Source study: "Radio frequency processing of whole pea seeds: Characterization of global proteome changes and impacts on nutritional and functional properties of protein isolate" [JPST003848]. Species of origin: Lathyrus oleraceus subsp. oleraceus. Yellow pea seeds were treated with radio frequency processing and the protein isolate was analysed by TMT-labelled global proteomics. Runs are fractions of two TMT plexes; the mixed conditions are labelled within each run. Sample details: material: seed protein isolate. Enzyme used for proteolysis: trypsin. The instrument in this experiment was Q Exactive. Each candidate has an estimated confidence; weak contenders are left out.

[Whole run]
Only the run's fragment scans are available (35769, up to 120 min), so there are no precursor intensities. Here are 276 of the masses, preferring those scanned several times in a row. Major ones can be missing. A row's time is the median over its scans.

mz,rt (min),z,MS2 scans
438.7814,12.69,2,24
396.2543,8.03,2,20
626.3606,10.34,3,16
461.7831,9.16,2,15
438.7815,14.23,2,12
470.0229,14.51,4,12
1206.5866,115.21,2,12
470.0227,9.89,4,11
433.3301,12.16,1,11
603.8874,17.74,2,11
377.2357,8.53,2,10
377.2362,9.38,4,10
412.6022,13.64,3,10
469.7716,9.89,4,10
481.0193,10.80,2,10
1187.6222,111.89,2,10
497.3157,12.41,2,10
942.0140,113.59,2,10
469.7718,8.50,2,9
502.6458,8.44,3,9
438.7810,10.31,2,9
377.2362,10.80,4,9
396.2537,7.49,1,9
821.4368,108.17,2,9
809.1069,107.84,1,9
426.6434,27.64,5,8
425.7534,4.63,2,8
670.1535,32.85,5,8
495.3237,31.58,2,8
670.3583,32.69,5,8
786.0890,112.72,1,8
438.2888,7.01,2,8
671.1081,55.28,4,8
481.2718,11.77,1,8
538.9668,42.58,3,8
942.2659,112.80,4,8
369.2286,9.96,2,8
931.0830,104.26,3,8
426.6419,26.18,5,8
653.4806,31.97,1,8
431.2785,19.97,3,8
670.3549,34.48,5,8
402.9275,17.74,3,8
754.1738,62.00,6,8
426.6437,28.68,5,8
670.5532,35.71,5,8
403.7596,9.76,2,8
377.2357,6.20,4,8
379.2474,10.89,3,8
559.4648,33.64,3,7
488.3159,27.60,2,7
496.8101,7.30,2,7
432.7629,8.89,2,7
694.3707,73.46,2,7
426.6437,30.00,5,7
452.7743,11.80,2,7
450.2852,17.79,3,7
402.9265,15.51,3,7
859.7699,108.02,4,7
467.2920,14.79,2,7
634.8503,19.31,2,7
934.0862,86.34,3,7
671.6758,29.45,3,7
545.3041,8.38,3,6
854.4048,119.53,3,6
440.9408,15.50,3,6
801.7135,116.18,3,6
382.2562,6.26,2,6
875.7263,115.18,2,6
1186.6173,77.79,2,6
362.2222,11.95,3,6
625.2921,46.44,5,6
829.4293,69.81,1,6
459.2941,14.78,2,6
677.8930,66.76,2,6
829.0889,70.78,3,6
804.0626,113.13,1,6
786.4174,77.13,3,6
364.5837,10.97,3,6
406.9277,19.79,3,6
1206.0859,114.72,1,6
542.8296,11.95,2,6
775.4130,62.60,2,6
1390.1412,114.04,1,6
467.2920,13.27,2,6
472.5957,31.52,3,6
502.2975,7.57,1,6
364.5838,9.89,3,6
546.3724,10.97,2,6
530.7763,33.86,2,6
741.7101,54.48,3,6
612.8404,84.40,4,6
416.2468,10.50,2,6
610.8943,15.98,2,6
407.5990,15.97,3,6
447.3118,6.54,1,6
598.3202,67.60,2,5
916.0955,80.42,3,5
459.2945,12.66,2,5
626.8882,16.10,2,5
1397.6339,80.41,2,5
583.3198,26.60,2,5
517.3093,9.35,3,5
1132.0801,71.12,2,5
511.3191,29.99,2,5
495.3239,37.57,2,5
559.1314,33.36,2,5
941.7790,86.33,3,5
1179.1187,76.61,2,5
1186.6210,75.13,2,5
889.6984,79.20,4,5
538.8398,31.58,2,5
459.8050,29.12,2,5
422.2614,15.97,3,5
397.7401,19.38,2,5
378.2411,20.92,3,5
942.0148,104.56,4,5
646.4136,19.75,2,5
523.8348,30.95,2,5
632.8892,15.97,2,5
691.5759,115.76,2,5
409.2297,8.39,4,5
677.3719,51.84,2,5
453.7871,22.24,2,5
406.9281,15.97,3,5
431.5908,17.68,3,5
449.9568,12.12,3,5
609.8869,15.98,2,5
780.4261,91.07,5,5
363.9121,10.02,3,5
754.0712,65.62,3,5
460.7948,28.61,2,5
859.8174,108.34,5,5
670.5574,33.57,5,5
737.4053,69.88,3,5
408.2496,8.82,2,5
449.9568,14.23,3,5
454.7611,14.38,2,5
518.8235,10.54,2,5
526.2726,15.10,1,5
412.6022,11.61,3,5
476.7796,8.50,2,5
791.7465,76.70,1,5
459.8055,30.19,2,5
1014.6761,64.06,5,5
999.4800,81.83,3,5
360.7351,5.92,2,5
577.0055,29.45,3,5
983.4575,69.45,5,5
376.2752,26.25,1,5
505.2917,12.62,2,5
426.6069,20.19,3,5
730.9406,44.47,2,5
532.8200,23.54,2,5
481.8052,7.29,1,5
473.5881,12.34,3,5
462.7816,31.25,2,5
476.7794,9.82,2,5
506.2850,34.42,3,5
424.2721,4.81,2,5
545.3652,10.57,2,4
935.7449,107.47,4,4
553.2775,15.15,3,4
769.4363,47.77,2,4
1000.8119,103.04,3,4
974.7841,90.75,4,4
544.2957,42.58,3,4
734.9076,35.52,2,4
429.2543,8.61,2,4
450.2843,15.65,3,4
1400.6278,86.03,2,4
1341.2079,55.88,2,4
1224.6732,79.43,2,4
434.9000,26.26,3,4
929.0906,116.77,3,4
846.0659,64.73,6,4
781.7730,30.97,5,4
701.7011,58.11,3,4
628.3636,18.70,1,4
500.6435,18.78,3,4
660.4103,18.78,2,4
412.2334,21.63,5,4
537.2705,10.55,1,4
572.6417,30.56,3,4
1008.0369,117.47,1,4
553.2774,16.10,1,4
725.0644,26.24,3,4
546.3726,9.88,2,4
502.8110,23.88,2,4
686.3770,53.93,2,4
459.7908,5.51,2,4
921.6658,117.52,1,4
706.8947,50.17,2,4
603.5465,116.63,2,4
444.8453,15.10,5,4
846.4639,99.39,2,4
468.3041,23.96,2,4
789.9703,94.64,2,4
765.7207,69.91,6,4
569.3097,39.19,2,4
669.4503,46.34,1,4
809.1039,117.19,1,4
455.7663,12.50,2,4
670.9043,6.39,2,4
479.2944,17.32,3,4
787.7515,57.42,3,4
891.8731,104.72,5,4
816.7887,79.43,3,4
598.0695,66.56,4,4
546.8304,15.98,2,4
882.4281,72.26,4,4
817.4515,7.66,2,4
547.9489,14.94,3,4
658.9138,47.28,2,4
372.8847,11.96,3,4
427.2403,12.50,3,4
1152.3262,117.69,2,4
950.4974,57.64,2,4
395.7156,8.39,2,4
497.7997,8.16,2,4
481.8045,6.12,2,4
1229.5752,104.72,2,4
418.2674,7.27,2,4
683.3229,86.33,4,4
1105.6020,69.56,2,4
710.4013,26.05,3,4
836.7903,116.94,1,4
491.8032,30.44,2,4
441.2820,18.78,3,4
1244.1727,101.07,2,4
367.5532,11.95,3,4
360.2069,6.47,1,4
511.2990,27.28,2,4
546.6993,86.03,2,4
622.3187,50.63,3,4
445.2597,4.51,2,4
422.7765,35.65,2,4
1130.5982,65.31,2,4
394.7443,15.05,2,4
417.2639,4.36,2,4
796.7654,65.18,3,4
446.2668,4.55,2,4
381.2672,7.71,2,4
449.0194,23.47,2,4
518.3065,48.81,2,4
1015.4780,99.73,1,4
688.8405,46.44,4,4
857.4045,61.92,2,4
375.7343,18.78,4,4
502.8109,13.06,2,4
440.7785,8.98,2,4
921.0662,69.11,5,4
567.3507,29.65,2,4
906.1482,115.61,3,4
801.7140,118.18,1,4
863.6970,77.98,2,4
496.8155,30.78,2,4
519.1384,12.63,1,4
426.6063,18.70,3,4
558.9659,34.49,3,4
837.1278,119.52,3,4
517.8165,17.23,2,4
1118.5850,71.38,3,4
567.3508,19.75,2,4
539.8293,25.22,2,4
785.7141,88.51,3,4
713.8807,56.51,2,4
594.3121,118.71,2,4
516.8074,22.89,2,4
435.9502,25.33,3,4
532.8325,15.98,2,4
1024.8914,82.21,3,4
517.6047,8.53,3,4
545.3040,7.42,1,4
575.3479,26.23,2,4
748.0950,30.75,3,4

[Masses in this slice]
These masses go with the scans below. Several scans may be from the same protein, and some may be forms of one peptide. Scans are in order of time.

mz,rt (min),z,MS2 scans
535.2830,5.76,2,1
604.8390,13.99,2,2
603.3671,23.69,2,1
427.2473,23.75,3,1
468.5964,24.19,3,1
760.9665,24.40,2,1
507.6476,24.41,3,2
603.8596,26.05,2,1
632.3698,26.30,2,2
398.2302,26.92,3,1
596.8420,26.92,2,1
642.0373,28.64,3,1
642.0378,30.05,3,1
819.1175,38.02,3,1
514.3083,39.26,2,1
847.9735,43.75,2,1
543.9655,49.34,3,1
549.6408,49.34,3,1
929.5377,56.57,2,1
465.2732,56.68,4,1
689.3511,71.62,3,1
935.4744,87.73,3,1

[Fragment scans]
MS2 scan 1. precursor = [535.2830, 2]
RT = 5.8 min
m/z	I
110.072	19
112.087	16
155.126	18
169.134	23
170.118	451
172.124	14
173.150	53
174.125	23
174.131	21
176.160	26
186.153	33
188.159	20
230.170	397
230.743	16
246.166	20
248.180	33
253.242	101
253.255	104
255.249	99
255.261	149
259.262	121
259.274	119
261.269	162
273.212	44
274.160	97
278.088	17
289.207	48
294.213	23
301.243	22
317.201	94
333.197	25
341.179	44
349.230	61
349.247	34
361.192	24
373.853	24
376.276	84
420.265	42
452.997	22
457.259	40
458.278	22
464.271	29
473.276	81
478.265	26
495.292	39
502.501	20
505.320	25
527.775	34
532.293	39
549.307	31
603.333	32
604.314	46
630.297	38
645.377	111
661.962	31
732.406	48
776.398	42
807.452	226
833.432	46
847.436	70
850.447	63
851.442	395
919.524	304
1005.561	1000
Assignment: unassigned

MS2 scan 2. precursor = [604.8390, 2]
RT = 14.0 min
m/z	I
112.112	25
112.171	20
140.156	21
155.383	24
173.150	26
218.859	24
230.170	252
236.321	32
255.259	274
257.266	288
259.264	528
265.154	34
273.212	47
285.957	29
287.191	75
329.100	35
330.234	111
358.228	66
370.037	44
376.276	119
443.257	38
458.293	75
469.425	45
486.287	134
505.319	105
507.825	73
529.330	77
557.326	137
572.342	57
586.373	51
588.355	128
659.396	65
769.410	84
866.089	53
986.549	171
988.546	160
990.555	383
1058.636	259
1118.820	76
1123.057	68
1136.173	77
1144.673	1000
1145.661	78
Assignment: [TMT6plex]-GAQAM[Oxidation]EK[TMT6plex]
Chance of being right: 0.99
Protein: Seed biotin-containing protein SBP65 (KIW84_057599, A0A9D4X1H4)
Assigned peaks: {"whole tag": 230.170, "b1": 287.191, "a2": 330.234, "b2": 358.228, "y1": 376.276, "a3": 458.293, "b3": 486.287, "y2": 505.319, "a4": 529.330, "b4": 557.326, "y3-64": 588.355, "y4-64": 659.396}

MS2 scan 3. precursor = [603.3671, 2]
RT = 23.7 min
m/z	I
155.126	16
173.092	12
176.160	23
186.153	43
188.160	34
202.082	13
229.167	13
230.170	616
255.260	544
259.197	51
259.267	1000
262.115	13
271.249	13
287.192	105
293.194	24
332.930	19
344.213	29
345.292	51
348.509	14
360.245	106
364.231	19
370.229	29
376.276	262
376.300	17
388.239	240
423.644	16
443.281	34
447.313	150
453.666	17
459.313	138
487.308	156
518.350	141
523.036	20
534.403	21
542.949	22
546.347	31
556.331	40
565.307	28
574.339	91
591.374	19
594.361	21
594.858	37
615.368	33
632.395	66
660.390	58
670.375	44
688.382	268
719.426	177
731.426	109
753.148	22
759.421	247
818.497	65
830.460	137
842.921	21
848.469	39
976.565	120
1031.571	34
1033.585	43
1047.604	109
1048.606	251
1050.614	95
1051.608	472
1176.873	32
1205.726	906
Assignment: [TMT6plex]-GTVSNAAK[TMT6plex]
Chance of being right: 0.99
Protein: Seed biotin-containing protein SBP65 (KIW84_057599, A0A9D4X1H4)
Assigned peaks: {"whole tag": 230.170, "a1": 259.197, "b1": 287.192, "a2": 360.245, "b2-18": 370.229, "y1": 376.276, "b2": 388.239, "y2": 447.313, "a3": 459.313, "b3": 487.308, "y3": 518.350, "a4": 546.347, "b4-18": 556.331, "b4": 574.339, "parent-18^2": 594.361, "parent-17^2": 594.858, "y4-17": 615.368, "y4": 632.395, "a5": 660.390, "b5-18": 670.375, "b5": 688.382, "y5": 719.426, "a6": 731.426, "b6": 759.421, "y6": 818.497, "b7": 830.460, "parent": 1205.726}

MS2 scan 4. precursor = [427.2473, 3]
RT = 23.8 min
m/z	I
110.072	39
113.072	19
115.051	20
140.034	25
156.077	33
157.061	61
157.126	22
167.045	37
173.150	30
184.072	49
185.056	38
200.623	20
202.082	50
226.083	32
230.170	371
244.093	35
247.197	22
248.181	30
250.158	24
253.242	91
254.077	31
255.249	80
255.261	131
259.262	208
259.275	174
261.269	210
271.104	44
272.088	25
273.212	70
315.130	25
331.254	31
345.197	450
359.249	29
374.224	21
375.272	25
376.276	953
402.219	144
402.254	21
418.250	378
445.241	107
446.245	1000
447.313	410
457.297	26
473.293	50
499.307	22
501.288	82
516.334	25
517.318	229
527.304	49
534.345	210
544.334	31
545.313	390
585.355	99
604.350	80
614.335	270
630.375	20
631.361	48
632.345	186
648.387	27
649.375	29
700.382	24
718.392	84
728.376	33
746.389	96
Assignment: [TMT6plex]-DTVSNSAK[TMT6plex]
Chance of being right: 0.99
Protein: Seed biotin-containing protein SBP65 (KIW84_057599, A0A9D4X1H4)
Assigned peaks: {"SN-18 internal": 184.072, "SN internal": 202.082, "whole tag": 230.170, "b1": 345.197, "y1-17": 359.249, "y1": 376.276, "a2": 418.250, "b2": 446.245, "y2": 447.313, "y3-18": 516.334, "a3": 517.318, "b3-18": 527.304, "y3": 534.345, "b3": 545.313, "a4": 604.350, "b4-18": 614.335, "y4-18": 630.375, "y4-17": 631.361, "b4": 632.345, "y4": 648.387, "y5-17": 718.392, "b5-18": 728.376, "b5": 746.389}

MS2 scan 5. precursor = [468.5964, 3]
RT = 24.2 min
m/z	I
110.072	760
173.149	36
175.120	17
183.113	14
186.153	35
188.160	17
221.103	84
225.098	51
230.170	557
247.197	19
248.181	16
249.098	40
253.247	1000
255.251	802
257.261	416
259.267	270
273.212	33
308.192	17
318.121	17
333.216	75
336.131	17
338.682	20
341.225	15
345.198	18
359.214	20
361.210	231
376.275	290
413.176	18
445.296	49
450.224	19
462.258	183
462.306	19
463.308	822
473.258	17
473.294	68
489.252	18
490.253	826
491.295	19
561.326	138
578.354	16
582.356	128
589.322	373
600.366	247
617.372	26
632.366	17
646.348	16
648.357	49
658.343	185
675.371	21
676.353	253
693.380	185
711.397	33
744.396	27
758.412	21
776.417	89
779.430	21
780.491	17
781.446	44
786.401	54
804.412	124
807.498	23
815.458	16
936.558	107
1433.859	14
Assignment: [TMT6plex]-MEVSQHSK[TMT6plex]
Chance of being right: 0.99
Protein: 60S ribosomal protein L37A (KIW84_042347, A0A9D5ASG9)
Assigned peaks: {"imm(H)": 110.072, "HS internal": 225.098, "whole tag": 230.170, "a1": 333.216, "b1": 361.210, "y1": 376.275, "y2-18": 445.296, "a2": 462.258, "y2": 463.308, "b2": 490.253, "a3": 561.326, "y3-18": 582.356, "b3": 589.322, "y3": 600.366, "a4": 648.357, "b4-18": 658.343, "b4": 676.353, "y4-17": 711.397, "a5": 776.417, "b5-18": 786.401, "b5": 804.412, "y5": 815.458}

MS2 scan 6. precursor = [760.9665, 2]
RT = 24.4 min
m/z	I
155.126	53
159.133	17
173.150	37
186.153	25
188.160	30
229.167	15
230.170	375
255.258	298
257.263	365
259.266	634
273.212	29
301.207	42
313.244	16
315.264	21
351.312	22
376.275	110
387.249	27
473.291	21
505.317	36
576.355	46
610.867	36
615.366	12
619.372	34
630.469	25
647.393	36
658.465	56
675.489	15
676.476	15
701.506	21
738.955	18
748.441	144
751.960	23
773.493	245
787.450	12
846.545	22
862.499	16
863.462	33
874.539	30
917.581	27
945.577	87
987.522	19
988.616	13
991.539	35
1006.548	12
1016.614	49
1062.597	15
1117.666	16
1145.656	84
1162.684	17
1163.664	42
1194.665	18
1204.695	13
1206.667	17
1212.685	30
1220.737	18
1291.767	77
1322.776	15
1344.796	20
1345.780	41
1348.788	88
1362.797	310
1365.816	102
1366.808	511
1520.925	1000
Assignment: [TMT6plex]-AK[TMT6plex]DTAAEK[TMT6plex]
Chance of being right: 0.99
Protein: Seed biotin-containing protein SBP65 (KIW84_057599, A0A9D4X1H4)
Assigned peaks: {"whole tag": 230.170, "a1": 273.212, "b1": 301.207, "y1": 376.275, "b5^2": 473.291, "y2": 505.317, "y3": 576.355, "y7^2": 610.867, "a2": 630.469, "y4": 647.393, "b2": 658.465, "y5": 748.441, "parent-18^2": 751.960, "b3": 773.493, "a4": 846.545, "y6": 863.462, "b4": 874.539, "a5": 917.581, "b5": 945.577, "a6": 988.616, "b6": 1016.614, "a7": 1117.666, "b7": 1145.656, "parent": 1520.925}

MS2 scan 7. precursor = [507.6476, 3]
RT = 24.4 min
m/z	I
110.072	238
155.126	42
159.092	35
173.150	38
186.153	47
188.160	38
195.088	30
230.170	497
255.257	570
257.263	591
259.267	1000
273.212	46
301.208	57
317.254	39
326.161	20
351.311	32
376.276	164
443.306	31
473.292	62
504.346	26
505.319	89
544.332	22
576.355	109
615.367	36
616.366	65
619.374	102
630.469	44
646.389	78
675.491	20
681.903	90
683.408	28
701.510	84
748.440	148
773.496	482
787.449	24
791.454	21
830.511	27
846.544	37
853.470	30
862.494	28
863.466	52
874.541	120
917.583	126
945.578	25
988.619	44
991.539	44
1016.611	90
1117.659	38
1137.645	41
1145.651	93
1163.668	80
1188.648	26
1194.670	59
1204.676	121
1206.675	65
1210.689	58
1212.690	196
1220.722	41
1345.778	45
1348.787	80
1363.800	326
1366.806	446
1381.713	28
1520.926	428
Same neutral mass as scan 6, in a different charge state and at about the same time. The peaks in common include scan 6's b5^2, b6, b7, y1, y2, y3, y5 and y6.
Assignment: [TMT6plex]-AK[TMT6plex]DTAAEK[TMT6plex]
Chance of being right: 0.99
Protein: Seed biotin-containing protein SBP65 (KIW84_057599, A0A9D4X1H4)
Assigned peaks: {"whole tag": 230.170, "a1": 273.212, "b1": 301.208, "y1": 376.276, "b5^2": 473.292, "y2": 505.319, "y3": 576.355, "a2": 630.469, "y5": 748.440, "b3": 773.496, "a4": 846.544, "y6": 863.466, "b4": 874.541, "a5": 917.583, "b5": 945.578, "a6": 988.619, "b6": 1016.611, "a7": 1117.659, "b7": 1145.651, "y7": 1220.722, "parent": 1520.926}

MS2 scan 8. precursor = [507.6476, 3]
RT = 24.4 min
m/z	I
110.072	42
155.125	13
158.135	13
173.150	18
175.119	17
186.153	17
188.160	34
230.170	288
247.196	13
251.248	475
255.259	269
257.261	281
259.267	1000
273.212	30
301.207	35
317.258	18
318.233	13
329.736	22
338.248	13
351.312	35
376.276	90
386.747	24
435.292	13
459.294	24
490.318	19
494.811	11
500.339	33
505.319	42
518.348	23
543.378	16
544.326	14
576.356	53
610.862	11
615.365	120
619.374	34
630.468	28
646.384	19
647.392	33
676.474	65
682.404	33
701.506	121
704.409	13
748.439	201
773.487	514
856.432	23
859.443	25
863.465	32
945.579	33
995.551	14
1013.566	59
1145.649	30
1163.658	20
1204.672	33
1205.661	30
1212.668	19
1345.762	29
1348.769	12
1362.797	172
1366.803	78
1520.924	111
The same precursor as scan 7 and at about the same time. Shared peaks include that scan's b3, b5, b7, y1, y2, y3, y5 and y6.
Assignment: [TMT6plex]-AK[TMT6plex]DTAAEK[TMT6plex]
Chance of being right: 0.99
Protein: Seed biotin-containing protein SBP65 (KIW84_057599, A0A9D4X1H4)
Assigned peaks: {"whole tag": 230.170, "a1": 273.212, "b1": 301.207, "b2^2": 329.736, "y1": 376.276, "y2": 505.319, "y3": 576.356, "y7^2": 610.862, "a2": 630.468, "y4": 647.392, "y5": 748.439, "b3": 773.487, "y6": 863.465, "b5": 945.579, "b7": 1145.649, "parent": 1520.924}

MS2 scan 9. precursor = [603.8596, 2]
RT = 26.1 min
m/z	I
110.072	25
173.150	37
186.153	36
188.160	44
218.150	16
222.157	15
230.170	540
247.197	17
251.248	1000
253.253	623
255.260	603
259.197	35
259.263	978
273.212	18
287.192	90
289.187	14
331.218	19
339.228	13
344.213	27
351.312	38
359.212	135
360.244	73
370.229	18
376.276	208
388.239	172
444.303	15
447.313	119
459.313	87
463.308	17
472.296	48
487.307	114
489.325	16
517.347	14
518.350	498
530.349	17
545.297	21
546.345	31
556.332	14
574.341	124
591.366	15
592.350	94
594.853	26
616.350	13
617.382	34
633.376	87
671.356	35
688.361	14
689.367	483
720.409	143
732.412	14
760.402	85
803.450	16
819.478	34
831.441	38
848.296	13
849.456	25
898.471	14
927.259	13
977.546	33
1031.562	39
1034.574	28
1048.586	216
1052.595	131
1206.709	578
Relative to scan 3, the neutral mass is about 0.98 Da heavier. Shared peaks include scan 3's b1, b2, b3, b4, y1, y2 and y3. Moved by the same mass: that scan's b5 to 689.367, b6 to 760.402, b7 to 831.441, y4 to 633.376, y5 to 720.409.
Assignment: [TMT6plex]-GTVSN[Deamidated]AAK[TMT6plex]
Chance of being right: 0.99
Protein: Seed biotin-containing protein SBP65 (KIW84_057599, A0A9D4X1H4)
Assigned peaks: {"whole tag": 230.170, "a1": 259.197, "b1": 287.192, "a2": 360.244, "b2-18": 370.229, "y1": 376.276, "b2": 388.239, "y2": 447.313, "a3": 459.313, "b3": 487.307, "y3": 518.350, "a4": 546.345, "b4-18": 556.332, "b4": 574.341, "parent-18^2": 594.853, "y4-17": 616.350, "y4": 633.376, "b5-18": 671.356, "b5": 689.367, "y5": 720.409, "a6": 732.412, "b6": 760.402, "a7": 803.450, "y6": 819.478, "b7": 831.441, "parent": 1206.709}

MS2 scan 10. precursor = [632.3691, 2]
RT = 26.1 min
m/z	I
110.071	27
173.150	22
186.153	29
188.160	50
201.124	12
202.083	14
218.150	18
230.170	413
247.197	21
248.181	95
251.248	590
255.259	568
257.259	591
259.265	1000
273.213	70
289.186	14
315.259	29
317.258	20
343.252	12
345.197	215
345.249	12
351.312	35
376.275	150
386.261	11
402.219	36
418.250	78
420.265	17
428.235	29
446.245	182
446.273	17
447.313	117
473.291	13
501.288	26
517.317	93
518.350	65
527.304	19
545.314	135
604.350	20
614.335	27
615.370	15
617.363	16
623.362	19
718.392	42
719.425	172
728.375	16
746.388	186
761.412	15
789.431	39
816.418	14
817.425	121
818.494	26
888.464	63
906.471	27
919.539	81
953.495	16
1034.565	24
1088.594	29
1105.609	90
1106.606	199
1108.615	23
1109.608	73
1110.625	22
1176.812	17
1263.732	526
Assignment: [TMT6plex]-DTVSNAAK[TMT6plex]
Chance of being right: 0.99
Protein: Seed biotin-containing protein SBP65 (KIW84_057599, A0A9D4X1H4)
Assigned peaks: {"whole tag": 230.170, "b1": 345.197, "y1": 376.275, "a2": 418.250, "b2-18": 428.235, "b2": 446.245, "y2": 447.313, "a3": 517.317, "y3": 518.350, "b3-18": 527.304, "b3": 545.314, "b4-18": 614.335, "y4-17": 615.370, "parent-18^2": 623.362, "a5": 718.392, "y5": 719.425, "b5-18": 728.375, "b5": 746.388, "a6": 789.431, "b6": 817.425, "y6": 818.494, "b7": 888.464, "y7": 919.539, "parent": 1263.732}

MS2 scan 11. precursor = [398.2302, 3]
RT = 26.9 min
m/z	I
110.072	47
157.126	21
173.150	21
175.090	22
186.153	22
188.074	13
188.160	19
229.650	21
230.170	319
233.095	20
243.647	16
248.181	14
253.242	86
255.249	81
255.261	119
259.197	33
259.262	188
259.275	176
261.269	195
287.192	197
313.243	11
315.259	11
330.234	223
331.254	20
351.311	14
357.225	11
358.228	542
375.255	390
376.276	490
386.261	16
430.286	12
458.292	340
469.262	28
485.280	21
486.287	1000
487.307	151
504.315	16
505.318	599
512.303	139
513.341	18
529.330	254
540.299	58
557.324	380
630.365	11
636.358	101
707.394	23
Against scan 2, the neutral mass is about 15.99 Da lighter. The peaks in common include that scan's b1, b2, b3, b4, y1 and y2.
Assignment: [TMT6plex]-GAQAMEK[TMT6plex]
Chance of being right: 0.99
Protein: Seed biotin-containing protein SBP65 (KIW84_057599, A0A9D4X1H4)
Assigned peaks: {"whole tag": 230.170, "a1": 259.197, "b1": 287.192, "a2": 330.234, "b2": 358.228, "y1": 376.276, "a3": 458.292, "b3-17": 469.262, "b3": 486.287, "y2-18": 487.307, "y2": 505.318, "a4": 529.330, "b4-17": 540.299, "b4": 557.324, "y3": 636.358, "y4": 707.394}

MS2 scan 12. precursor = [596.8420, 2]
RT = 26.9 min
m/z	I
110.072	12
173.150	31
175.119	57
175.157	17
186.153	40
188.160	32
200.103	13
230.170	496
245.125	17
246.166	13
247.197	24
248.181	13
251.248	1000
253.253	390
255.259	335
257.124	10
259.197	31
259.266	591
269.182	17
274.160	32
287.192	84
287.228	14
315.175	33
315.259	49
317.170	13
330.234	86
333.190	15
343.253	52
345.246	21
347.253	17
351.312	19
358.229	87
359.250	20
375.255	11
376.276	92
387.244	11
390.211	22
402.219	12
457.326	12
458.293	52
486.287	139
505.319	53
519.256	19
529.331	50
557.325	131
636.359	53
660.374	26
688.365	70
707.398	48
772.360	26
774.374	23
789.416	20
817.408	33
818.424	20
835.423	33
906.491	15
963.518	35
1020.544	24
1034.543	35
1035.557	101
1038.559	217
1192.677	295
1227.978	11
Same neutral mass as scan 11, in a different charge state and at about the same time. The peaks in common include scan 11's b1, b2, b3, b4, y1, y2, y3 and y4.
Assignment: [TMT6plex]-GAQAMEK[TMT6plex]
Chance of being right: 0.99
Protein: Seed biotin-containing protein SBP65 (KIW84_057599, A0A9D4X1H4)
Assigned peaks: {"whole tag": 230.170, "a1": 259.197, "b1": 287.192, "a2": 330.234, "b2": 358.229, "y1-17": 359.250, "y1": 376.276, "a3": 458.293, "b3": 486.287, "y2": 505.319, "a4": 529.331, "b4": 557.325, "y3": 636.359, "a5": 660.374, "b5": 688.365, "y4": 707.398, "a6": 789.416, "b6": 817.408, "y5-17": 818.424, "y6": 906.491, "parent": 1192.677}

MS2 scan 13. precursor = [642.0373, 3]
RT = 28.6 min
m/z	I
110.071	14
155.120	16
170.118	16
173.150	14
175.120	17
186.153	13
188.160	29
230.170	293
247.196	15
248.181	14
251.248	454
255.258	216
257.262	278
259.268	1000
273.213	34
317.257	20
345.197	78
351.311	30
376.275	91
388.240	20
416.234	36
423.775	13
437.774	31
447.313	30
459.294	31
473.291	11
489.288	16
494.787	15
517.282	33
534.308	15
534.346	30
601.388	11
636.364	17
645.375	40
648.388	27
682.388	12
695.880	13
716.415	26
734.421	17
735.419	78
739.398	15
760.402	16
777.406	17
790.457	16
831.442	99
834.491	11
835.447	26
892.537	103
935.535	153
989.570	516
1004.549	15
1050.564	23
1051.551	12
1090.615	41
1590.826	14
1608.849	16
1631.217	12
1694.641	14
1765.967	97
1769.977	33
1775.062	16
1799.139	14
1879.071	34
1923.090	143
Compared with scan 4, the neutral mass is about 644.37 Da heavier. The peaks in common include scan 4's b1, y1, y2, y3 and y4. Moved by the same mass: that scan's b2 to 1090.615 (b6 here).
Assignment: [TMT6plex]-DATK[TMT6plex]DTVSNSAK[TMT6plex]
Chance of being right: 0.99
Protein: Seed biotin-containing protein SBP65 (KIW84_057599, A0A9D4X1H4)
Assigned peaks: {"whole tag": 230.170, "b1": 345.197, "y1": 376.275, "a2": 388.240, "b2": 416.234, "b4^2": 437.774, "y2": 447.313, "a3": 489.288, "b3": 517.282, "y3": 534.346, "parent-17^3": 636.364, "ATK[TMT6plex]D internal": 645.375, "y4": 648.388, "b9^2": 695.880, "y5": 735.419, "b10^2": 739.398, "y11^2": 790.457, "y6": 834.491, "y7": 935.535, "b5": 989.570, "y8": 1050.564, "b6": 1090.615}

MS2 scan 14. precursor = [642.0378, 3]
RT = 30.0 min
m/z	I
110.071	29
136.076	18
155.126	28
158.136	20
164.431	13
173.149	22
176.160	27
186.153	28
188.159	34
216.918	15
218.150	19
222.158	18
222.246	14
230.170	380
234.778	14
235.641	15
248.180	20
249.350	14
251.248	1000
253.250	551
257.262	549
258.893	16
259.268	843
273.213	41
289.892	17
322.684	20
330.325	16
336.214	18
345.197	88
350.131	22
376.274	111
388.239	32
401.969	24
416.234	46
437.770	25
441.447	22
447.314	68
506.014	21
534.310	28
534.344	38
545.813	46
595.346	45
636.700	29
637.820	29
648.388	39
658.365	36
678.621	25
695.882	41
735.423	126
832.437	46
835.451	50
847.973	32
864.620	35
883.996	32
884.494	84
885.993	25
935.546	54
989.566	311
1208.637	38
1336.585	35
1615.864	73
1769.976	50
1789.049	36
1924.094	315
Same precursor as scan 13. Shared peaks include that scan's b5, b9^2, y1, y2, y3, y4, y5 and y7.
Assignment: [TMT6plex]-DATK[TMT6plex]DTVSNSAK[TMT6plex]
Chance of being right: 0.99
Protein: Seed biotin-containing protein SBP65 (KIW84_057599, A0A9D4X1H4)
Assigned peaks: {"whole tag": 230.170, "b1": 345.197, "y1": 376.274, "a2": 388.239, "b2": 416.234, "b4^2": 437.770, "y2": 447.314, "y3": 534.344, "b6^2": 545.813, "b7^2": 595.346, "y4": 648.388, "b9^2": 695.882, "y5": 735.423, "y7": 935.546, "b5": 989.566, "parent": 1924.094}

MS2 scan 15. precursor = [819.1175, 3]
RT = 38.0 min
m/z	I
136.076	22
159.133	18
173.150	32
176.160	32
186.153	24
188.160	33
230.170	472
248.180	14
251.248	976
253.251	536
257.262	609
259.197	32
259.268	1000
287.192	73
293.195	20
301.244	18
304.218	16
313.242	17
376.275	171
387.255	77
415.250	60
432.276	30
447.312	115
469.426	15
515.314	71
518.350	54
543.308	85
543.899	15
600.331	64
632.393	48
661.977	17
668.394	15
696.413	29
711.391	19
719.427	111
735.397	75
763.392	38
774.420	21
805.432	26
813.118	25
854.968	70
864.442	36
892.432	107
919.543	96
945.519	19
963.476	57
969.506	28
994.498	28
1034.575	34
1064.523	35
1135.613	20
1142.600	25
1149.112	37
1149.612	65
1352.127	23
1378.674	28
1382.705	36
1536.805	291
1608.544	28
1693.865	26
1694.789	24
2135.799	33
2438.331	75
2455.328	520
Relative to scan 10, this peptide measures about 1191.61 Da heavier. Recurring here: that scan's y1, y2, y3, y5 and y7. Shifted by that mass: scan 10's b1 to 1536.805 (b10 here).
Assignment: [TMT6plex]-GQQGYEATK[TMT6plex]DTVSNAAK[TMT6plex]
Chance of being right: 0.99
Protein: Seed biotin-containing protein SBP65 (KIW84_057599, A0A9D4X1H4)
Assigned peaks: {"imm(Y)": 136.076, "whole tag": 230.170, "a1": 259.197, "b1": 287.192, "y1": 376.275, "a2": 387.255, "b2": 415.250, "y2": 447.312, "a3": 515.314, "y3": 518.350, "b3": 543.308, "b4": 600.331, "y4": 632.393, "y9^2": 696.413, "b9^2": 711.391, "y5": 719.427, "a5": 735.397, "b5": 763.392, "parent-18^3": 813.118, "a6": 864.442, "b6": 892.432, "y7": 919.543, "b7": 963.476, "b14^2": 969.506, "y8": 1034.575, "b8": 1064.523, "b10": 1536.805, "parent": 2455.328}

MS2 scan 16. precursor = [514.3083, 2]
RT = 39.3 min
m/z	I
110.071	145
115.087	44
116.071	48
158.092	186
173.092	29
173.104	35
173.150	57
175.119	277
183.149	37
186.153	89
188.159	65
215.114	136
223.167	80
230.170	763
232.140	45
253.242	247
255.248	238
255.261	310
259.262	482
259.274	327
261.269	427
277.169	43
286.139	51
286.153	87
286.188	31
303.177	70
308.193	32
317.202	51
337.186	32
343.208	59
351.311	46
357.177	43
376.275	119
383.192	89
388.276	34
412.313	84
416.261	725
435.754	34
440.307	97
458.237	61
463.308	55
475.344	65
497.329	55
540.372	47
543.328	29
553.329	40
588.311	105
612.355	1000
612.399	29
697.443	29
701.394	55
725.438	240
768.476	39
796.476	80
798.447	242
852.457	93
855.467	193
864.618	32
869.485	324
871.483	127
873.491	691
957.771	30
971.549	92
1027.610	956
Assignment: [TMT6plex]-PIGDIAGR
Chance of being right: 0.99
Protein: Seed biotin-containing protein SBP65 (KIW84_057599, A0A9D4X1H4)
Assigned peaks: {"y1-17": 158.092, "y1": 175.119, "y2-17": 215.114, "whole tag": 230.170, "y2": 232.140, "IGD internal": 286.139, "y3-17": 286.153, "y3": 303.177, "GDIA internal": 357.177, "a2": 412.313, "y4": 416.261, "b2": 440.307, "b3": 497.329, "y6": 588.311, "b4": 612.355, "a5": 697.443, "y7": 701.394, "b5": 725.438, "a6": 768.476, "b6": 796.476, "parent": 1027.610}

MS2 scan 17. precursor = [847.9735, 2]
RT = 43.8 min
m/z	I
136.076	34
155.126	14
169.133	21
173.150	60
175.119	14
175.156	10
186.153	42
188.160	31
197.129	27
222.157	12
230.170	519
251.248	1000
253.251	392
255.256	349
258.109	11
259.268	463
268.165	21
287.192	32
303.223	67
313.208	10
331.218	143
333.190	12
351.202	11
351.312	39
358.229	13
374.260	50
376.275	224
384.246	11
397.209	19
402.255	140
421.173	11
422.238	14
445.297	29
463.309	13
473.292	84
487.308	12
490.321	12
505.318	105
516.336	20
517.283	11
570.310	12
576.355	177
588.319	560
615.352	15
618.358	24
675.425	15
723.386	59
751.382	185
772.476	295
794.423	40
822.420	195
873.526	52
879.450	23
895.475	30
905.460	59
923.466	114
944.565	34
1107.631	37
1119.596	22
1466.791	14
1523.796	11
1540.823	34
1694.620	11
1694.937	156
Assignment: [TMT6plex]-TAADYATPVAEK[TMT6plex]
Chance of being right: 0.99
Protein: Seed biotin-containing protein SBP65 (KIW84_057599, A0A9D4X1H4)
Assigned peaks: {"imm(Y)": 136.076, "PV-28 internal": 169.133, "PV internal": 197.129, "whole tag": 230.170, "AAD internal": 258.109, "PVA internal": 268.165, "a1": 303.223, "b1": 331.218, "a2": 374.260, "y1": 376.275, "b2-18": 384.246, "PVAE internal": 397.209, "b2": 402.255, "AADY internal": 421.173, "a3": 445.297, "b3": 473.292, "y2-18": 487.308, "y2": 505.318, "b4-18": 570.310, "y3": 576.355, "b4": 588.319, "y4": 675.425, "a5": 723.386, "b5": 751.382, "y5": 772.476, "a6": 794.423, "b6": 822.420, "y6": 873.526, "a7": 895.475, "b7-18": 905.460, "b7": 923.466, "y7": 944.565, "y8": 1107.631, "b9": 1119.596, "parent": 1694.937}

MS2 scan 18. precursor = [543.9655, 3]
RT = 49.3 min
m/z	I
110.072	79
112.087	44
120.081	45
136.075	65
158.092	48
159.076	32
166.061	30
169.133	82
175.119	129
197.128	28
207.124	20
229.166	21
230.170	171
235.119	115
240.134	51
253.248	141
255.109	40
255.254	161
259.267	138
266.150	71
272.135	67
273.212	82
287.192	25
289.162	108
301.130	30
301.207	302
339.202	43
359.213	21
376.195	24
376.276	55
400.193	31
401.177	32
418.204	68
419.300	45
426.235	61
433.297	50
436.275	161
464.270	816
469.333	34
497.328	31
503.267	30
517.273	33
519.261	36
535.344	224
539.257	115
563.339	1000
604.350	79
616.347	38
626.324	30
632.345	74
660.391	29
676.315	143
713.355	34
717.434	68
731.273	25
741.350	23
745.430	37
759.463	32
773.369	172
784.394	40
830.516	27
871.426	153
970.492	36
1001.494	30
Assignment: [TMT6plex]-AYVPVSAN[Ammonia-loss]VVENR
Chance of being right: 0.70
Protein: Seed biotin-containing protein SBP65 (KIW84_057599, A0A9D4X1H4), if the peptide is right
Assigned peaks: {"imm(R-17)": 112.087, "imm(Y)": 136.075, "y1-17": 158.092, "SA internal": 159.076, "VP-28 internal": 169.133, "y1": 175.119, "VP internal": 197.128, "whole tag": 230.170, "y2-17": 272.135, "a1": 273.212, "y2": 289.162, "b1": 301.207, "y3-18": 400.193, "y3-17": 401.177, "y3": 418.204, "a2": 436.275, "b2": 464.270, "y4": 517.273, "a3": 535.344, "b3": 563.339, "y5": 616.347, "b4": 660.391, "y6": 713.355, "b5": 759.463, "y7": 784.394, "y8": 871.426, "y9": 970.492}

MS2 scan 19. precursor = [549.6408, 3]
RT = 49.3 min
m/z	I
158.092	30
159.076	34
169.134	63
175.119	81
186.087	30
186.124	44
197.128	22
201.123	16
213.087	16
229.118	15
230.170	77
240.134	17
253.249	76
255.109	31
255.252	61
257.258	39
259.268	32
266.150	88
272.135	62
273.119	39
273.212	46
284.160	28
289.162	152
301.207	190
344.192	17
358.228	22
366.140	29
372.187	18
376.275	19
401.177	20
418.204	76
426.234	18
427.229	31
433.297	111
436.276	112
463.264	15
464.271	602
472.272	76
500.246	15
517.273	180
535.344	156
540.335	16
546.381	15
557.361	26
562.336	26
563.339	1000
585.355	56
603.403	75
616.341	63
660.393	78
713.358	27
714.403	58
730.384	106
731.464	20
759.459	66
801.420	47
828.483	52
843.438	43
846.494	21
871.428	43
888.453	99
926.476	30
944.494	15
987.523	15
Assignment: [TMT6plex]-AYVPVSANVVENR
Chance of being right: 0.99
Protein: Seed biotin-containing protein SBP65 (KIW84_057599, A0A9D4X1H4)
Assigned peaks: {"y1-17": 158.092, "SA internal": 159.076, "VP-28 internal": 169.134, "y1": 175.119, "AN internal": 186.087, "VP internal": 197.128, "VE-28 internal": 201.123, "VE internal": 229.118, "whole tag": 230.170, "SAN-18 internal": 255.109, "PVS-18 internal": 266.150, "y2-17": 272.135, "SAN internal": 273.119, "a1": 273.212, "PVS internal": 284.160, "y2": 289.162, "b1": 301.207, "VSAN internal": 372.187, "y3-17": 401.177, "y3": 418.204, "a2": 436.276, "b2": 464.271, "y4-17": 500.246, "y4": 517.273, "a3": 535.344, "b3": 563.339, "y5": 616.341, "b4": 660.393, "y6-17": 713.358, "y6": 730.384, "a5": 731.464, "b5": 759.459, "y7": 801.420, "b6-18": 828.483, "b6": 846.494, "y8-17": 871.428, "y8": 888.453, "y9": 987.523}

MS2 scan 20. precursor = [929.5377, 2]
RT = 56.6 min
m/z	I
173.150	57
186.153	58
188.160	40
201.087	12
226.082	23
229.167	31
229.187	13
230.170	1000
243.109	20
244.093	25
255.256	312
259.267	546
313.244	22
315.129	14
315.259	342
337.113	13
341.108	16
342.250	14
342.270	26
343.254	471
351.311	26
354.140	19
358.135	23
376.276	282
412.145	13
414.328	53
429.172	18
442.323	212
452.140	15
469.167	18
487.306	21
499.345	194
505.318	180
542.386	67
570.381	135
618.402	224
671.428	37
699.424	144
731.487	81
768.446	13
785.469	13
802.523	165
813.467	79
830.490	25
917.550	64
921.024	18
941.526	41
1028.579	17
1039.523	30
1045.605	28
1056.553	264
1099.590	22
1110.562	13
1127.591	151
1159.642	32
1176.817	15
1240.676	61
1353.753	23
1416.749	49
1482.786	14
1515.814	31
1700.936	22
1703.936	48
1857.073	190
Assignment: [TMT6plex]-IVGAENQDAILEK[TMT6plex]
Chance of being right: 0.99
Protein: Seed biotin-containing protein SBP65 (KIW84_057599, A0A9D4X1H4)
Assigned peaks: {"AE internal": 201.087, "EN-18 internal": 226.082, "whole tag": 230.170, "NQ internal": 243.109, "EN internal": 244.093, "AEN internal": 315.129, "a1": 315.259, "b1": 343.254, "NQD internal": 358.135, "y1": 376.276, "a2": 414.328, "NQDA internal": 429.172, "b2": 442.323, "y2-18": 487.306, "b3": 499.345, "y2": 505.318, "a4": 542.386, "b4": 570.381, "y3": 618.402, "a5": 671.428, "b5": 699.424, "y4": 731.487, "a6": 785.469, "y5": 802.523, "b6": 813.467, "y6": 917.550, "parent-17^2": 921.024, "b7": 941.526, "y7-17": 1028.579, "b8-17": 1039.523, "y7": 1045.605, "b8": 1056.553, "a9": 1099.590, "b9-17": 1110.562, "b9": 1127.591, "y8": 1159.642, "b10": 1240.676, "b11": 1353.753, "y11": 1416.749, "b12": 1482.786, "y12": 1515.814}

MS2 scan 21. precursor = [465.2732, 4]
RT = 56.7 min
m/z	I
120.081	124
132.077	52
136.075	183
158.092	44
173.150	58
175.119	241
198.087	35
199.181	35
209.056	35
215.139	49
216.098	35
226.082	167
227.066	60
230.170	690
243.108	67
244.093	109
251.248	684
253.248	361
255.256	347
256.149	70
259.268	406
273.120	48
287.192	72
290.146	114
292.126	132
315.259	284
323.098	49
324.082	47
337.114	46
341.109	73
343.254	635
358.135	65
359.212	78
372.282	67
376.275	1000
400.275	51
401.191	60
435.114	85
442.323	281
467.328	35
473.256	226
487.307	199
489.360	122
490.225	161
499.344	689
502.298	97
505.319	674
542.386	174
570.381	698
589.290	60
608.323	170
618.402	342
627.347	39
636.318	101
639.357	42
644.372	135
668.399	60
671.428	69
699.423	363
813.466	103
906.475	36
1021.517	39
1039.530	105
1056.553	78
The same neutral mass as scan 20, at another charge and at about the same time. Shared peaks include that scan's b3, b4, b5, b6, b8, y1, y2 and y3.
Assignment: [TMT6plex]-IVGAENQDAILEK[TMT6plex]
Chance of being right: 0.99
Protein: Seed biotin-containing protein SBP65 (KIW84_057599, A0A9D4X1H4)
Assigned peaks: {"EN-28 internal": 216.098, "EN-18 internal": 226.082, "whole tag": 230.170, "NQ internal": 243.108, "EN internal": 244.093, "a1": 315.259, "b1": 343.254, "NQD internal": 358.135, "y1": 376.275, "b2": 442.323, "y2-18": 487.307, "b3": 499.344, "y2": 505.319, "a4": 542.386, "b4": 570.381, "y3": 618.402, "a5": 671.428, "b5": 699.423, "b6": 813.466, "b8-17": 1039.530, "b8": 1056.553}

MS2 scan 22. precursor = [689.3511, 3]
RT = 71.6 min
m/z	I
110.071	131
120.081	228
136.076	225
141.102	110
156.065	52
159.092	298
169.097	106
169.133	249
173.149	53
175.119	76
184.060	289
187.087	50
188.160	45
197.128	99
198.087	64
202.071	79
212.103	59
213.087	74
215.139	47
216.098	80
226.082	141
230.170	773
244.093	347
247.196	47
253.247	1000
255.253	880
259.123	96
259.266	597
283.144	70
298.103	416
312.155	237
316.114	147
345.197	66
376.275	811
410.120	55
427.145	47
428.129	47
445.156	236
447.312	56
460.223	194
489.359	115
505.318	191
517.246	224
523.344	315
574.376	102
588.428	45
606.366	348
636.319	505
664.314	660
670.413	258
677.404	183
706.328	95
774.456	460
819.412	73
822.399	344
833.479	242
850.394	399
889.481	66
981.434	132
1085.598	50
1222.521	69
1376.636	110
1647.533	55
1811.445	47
Assignment: [TMT6plex]-DDGFWMPVDPATEK[TMT6plex]
Chance of being right: 0.99
Protein: Eukaryotic translation initiation factor 3 subunit B (KIW84_051174, A0A9D4WLU4)
Assigned peaks: {"imm(F)": 120.081, "imm(W)": 159.092, "whole tag": 230.170, "PVD internal": 312.155, "b1": 345.197, "y1": 376.275, "b2": 460.223, "y2": 505.318, "b3": 517.246, "y3": 606.366, "a4": 636.319, "b4": 664.314, "y4": 677.404, "y5": 774.456, "a5": 822.399, "b5": 850.394, "y6": 889.481, "b6": 981.434, "y8": 1085.598}

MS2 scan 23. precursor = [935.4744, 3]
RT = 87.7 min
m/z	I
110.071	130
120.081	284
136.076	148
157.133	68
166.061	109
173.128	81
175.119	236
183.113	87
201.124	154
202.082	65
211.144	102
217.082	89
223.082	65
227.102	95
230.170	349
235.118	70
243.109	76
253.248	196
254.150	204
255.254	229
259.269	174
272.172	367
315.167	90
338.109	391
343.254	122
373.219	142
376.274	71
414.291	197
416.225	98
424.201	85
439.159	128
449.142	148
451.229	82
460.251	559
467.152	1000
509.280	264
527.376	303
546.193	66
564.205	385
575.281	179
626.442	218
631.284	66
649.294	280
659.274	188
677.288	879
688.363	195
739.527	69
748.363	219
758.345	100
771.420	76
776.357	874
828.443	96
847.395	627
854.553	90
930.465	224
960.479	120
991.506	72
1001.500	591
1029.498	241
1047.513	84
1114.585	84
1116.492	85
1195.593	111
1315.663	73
Assignment: no peptide assigned

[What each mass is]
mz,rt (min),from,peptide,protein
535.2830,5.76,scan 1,unlabelled,-
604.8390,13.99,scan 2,[TMT6plex]-GAQAM[Oxidation]EK[TMT6plex],Seed biotin-containing protein SBP65 (A0A9D4X1H4)
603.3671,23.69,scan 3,[TMT6plex]-GTVSNAAK[TMT6plex],Seed biotin-containing protein SBP65 (A0A9D4X1H4)
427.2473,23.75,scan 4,[TMT6plex]-DTVSNSAK[TMT6plex],Seed biotin-containing protein SBP65 (A0A9D4X1H4)
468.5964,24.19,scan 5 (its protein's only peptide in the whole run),[TMT6plex]-MEVSQHSK[TMT6plex],60S ribosomal protein L37A (A0A9D5ASG9) (rests on one peptide)
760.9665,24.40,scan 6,[TMT6plex]-AK[TMT6plex]DTAAEK[TMT6plex],Seed biotin-containing protein SBP65 (A0A9D4X1H4)
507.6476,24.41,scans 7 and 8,[TMT6plex]-AK[TMT6plex]DTAAEK[TMT6plex],Seed biotin-containing protein SBP65 (A0A9D4X1H4)
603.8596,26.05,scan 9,[TMT6plex]-GTVSN[Deamidated]AAK[TMT6plex],Seed biotin-containing protein SBP65 (A0A9D4X1H4)
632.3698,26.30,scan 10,[TMT6plex]-DTVSNAAK[TMT6plex],Seed biotin-containing protein SBP65 (A0A9D4X1H4)
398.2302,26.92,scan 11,[TMT6plex]-GAQAMEK[TMT6plex],Seed biotin-containing protein SBP65 (A0A9D4X1H4)
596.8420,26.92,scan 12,[TMT6plex]-GAQAMEK[TMT6plex],Seed biotin-containing protein SBP65 (A0A9D4X1H4)
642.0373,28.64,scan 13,[TMT6plex]-DATK[TMT6plex]DTVSNSAK[TMT6plex],Seed biotin-containing protein SBP65 (A0A9D4X1H4)
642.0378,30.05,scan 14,[TMT6plex]-DATK[TMT6plex]DTVSNSAK[TMT6plex],Seed biotin-containing protein SBP65 (A0A9D4X1H4)
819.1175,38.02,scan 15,[TMT6plex]-GQQGYEATK[TMT6plex]DTVSNAAK[TMT6plex],Seed biotin-containing protein SBP65 (A0A9D4X1H4)
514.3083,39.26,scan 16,[TMT6plex]-PIGDIAGR,Seed biotin-containing protein SBP65 (A0A9D4X1H4)
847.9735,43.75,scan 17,[TMT6plex]-TAADYATPVAEK[TMT6plex],Seed biotin-containing protein SBP65 (A0A9D4X1H4)
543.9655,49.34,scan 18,[TMT6plex]-AYVPVSAN[Ammonia-loss]VVENR (uncertain),"Seed biotin-containing protein SBP65 (A0A9D4X1H4), if the peptide is right"
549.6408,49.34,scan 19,[TMT6plex]-AYVPVSANVVENR,Seed biotin-containing protein SBP65 (A0A9D4X1H4)
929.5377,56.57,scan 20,[TMT6plex]-IVGAENQDAILEK[TMT6plex],Seed biotin-containing protein SBP65 (A0A9D4X1H4)
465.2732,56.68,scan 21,[TMT6plex]-IVGAENQDAILEK[TMT6plex],Seed biotin-containing protein SBP65 (A0A9D4X1H4)
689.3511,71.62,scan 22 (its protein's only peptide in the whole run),[TMT6plex]-DDGFWMPVDPATEK[TMT6plex],Eukaryotic translation initiation factor 3 subunit B (A0A9D4WLU4) (rests on one peptide)
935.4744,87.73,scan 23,unlabelled,-

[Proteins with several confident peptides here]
- Scans 2, 3, 4, 6, 7, 8, 9, 10, 11, 12, 13, 14, 15, 16, 17, 19, 20 and 21: 11 peptides of Seed biotin-containing protein SBP65 (KIW84_057599, A0A9D4X1H4). These scans cover residues 63-70, 96-108, 167-179, 211-217, 223-234, 243-250, 262-278, 304-311 and 345-356 of its 584 residues. Scan 18 may belong here too.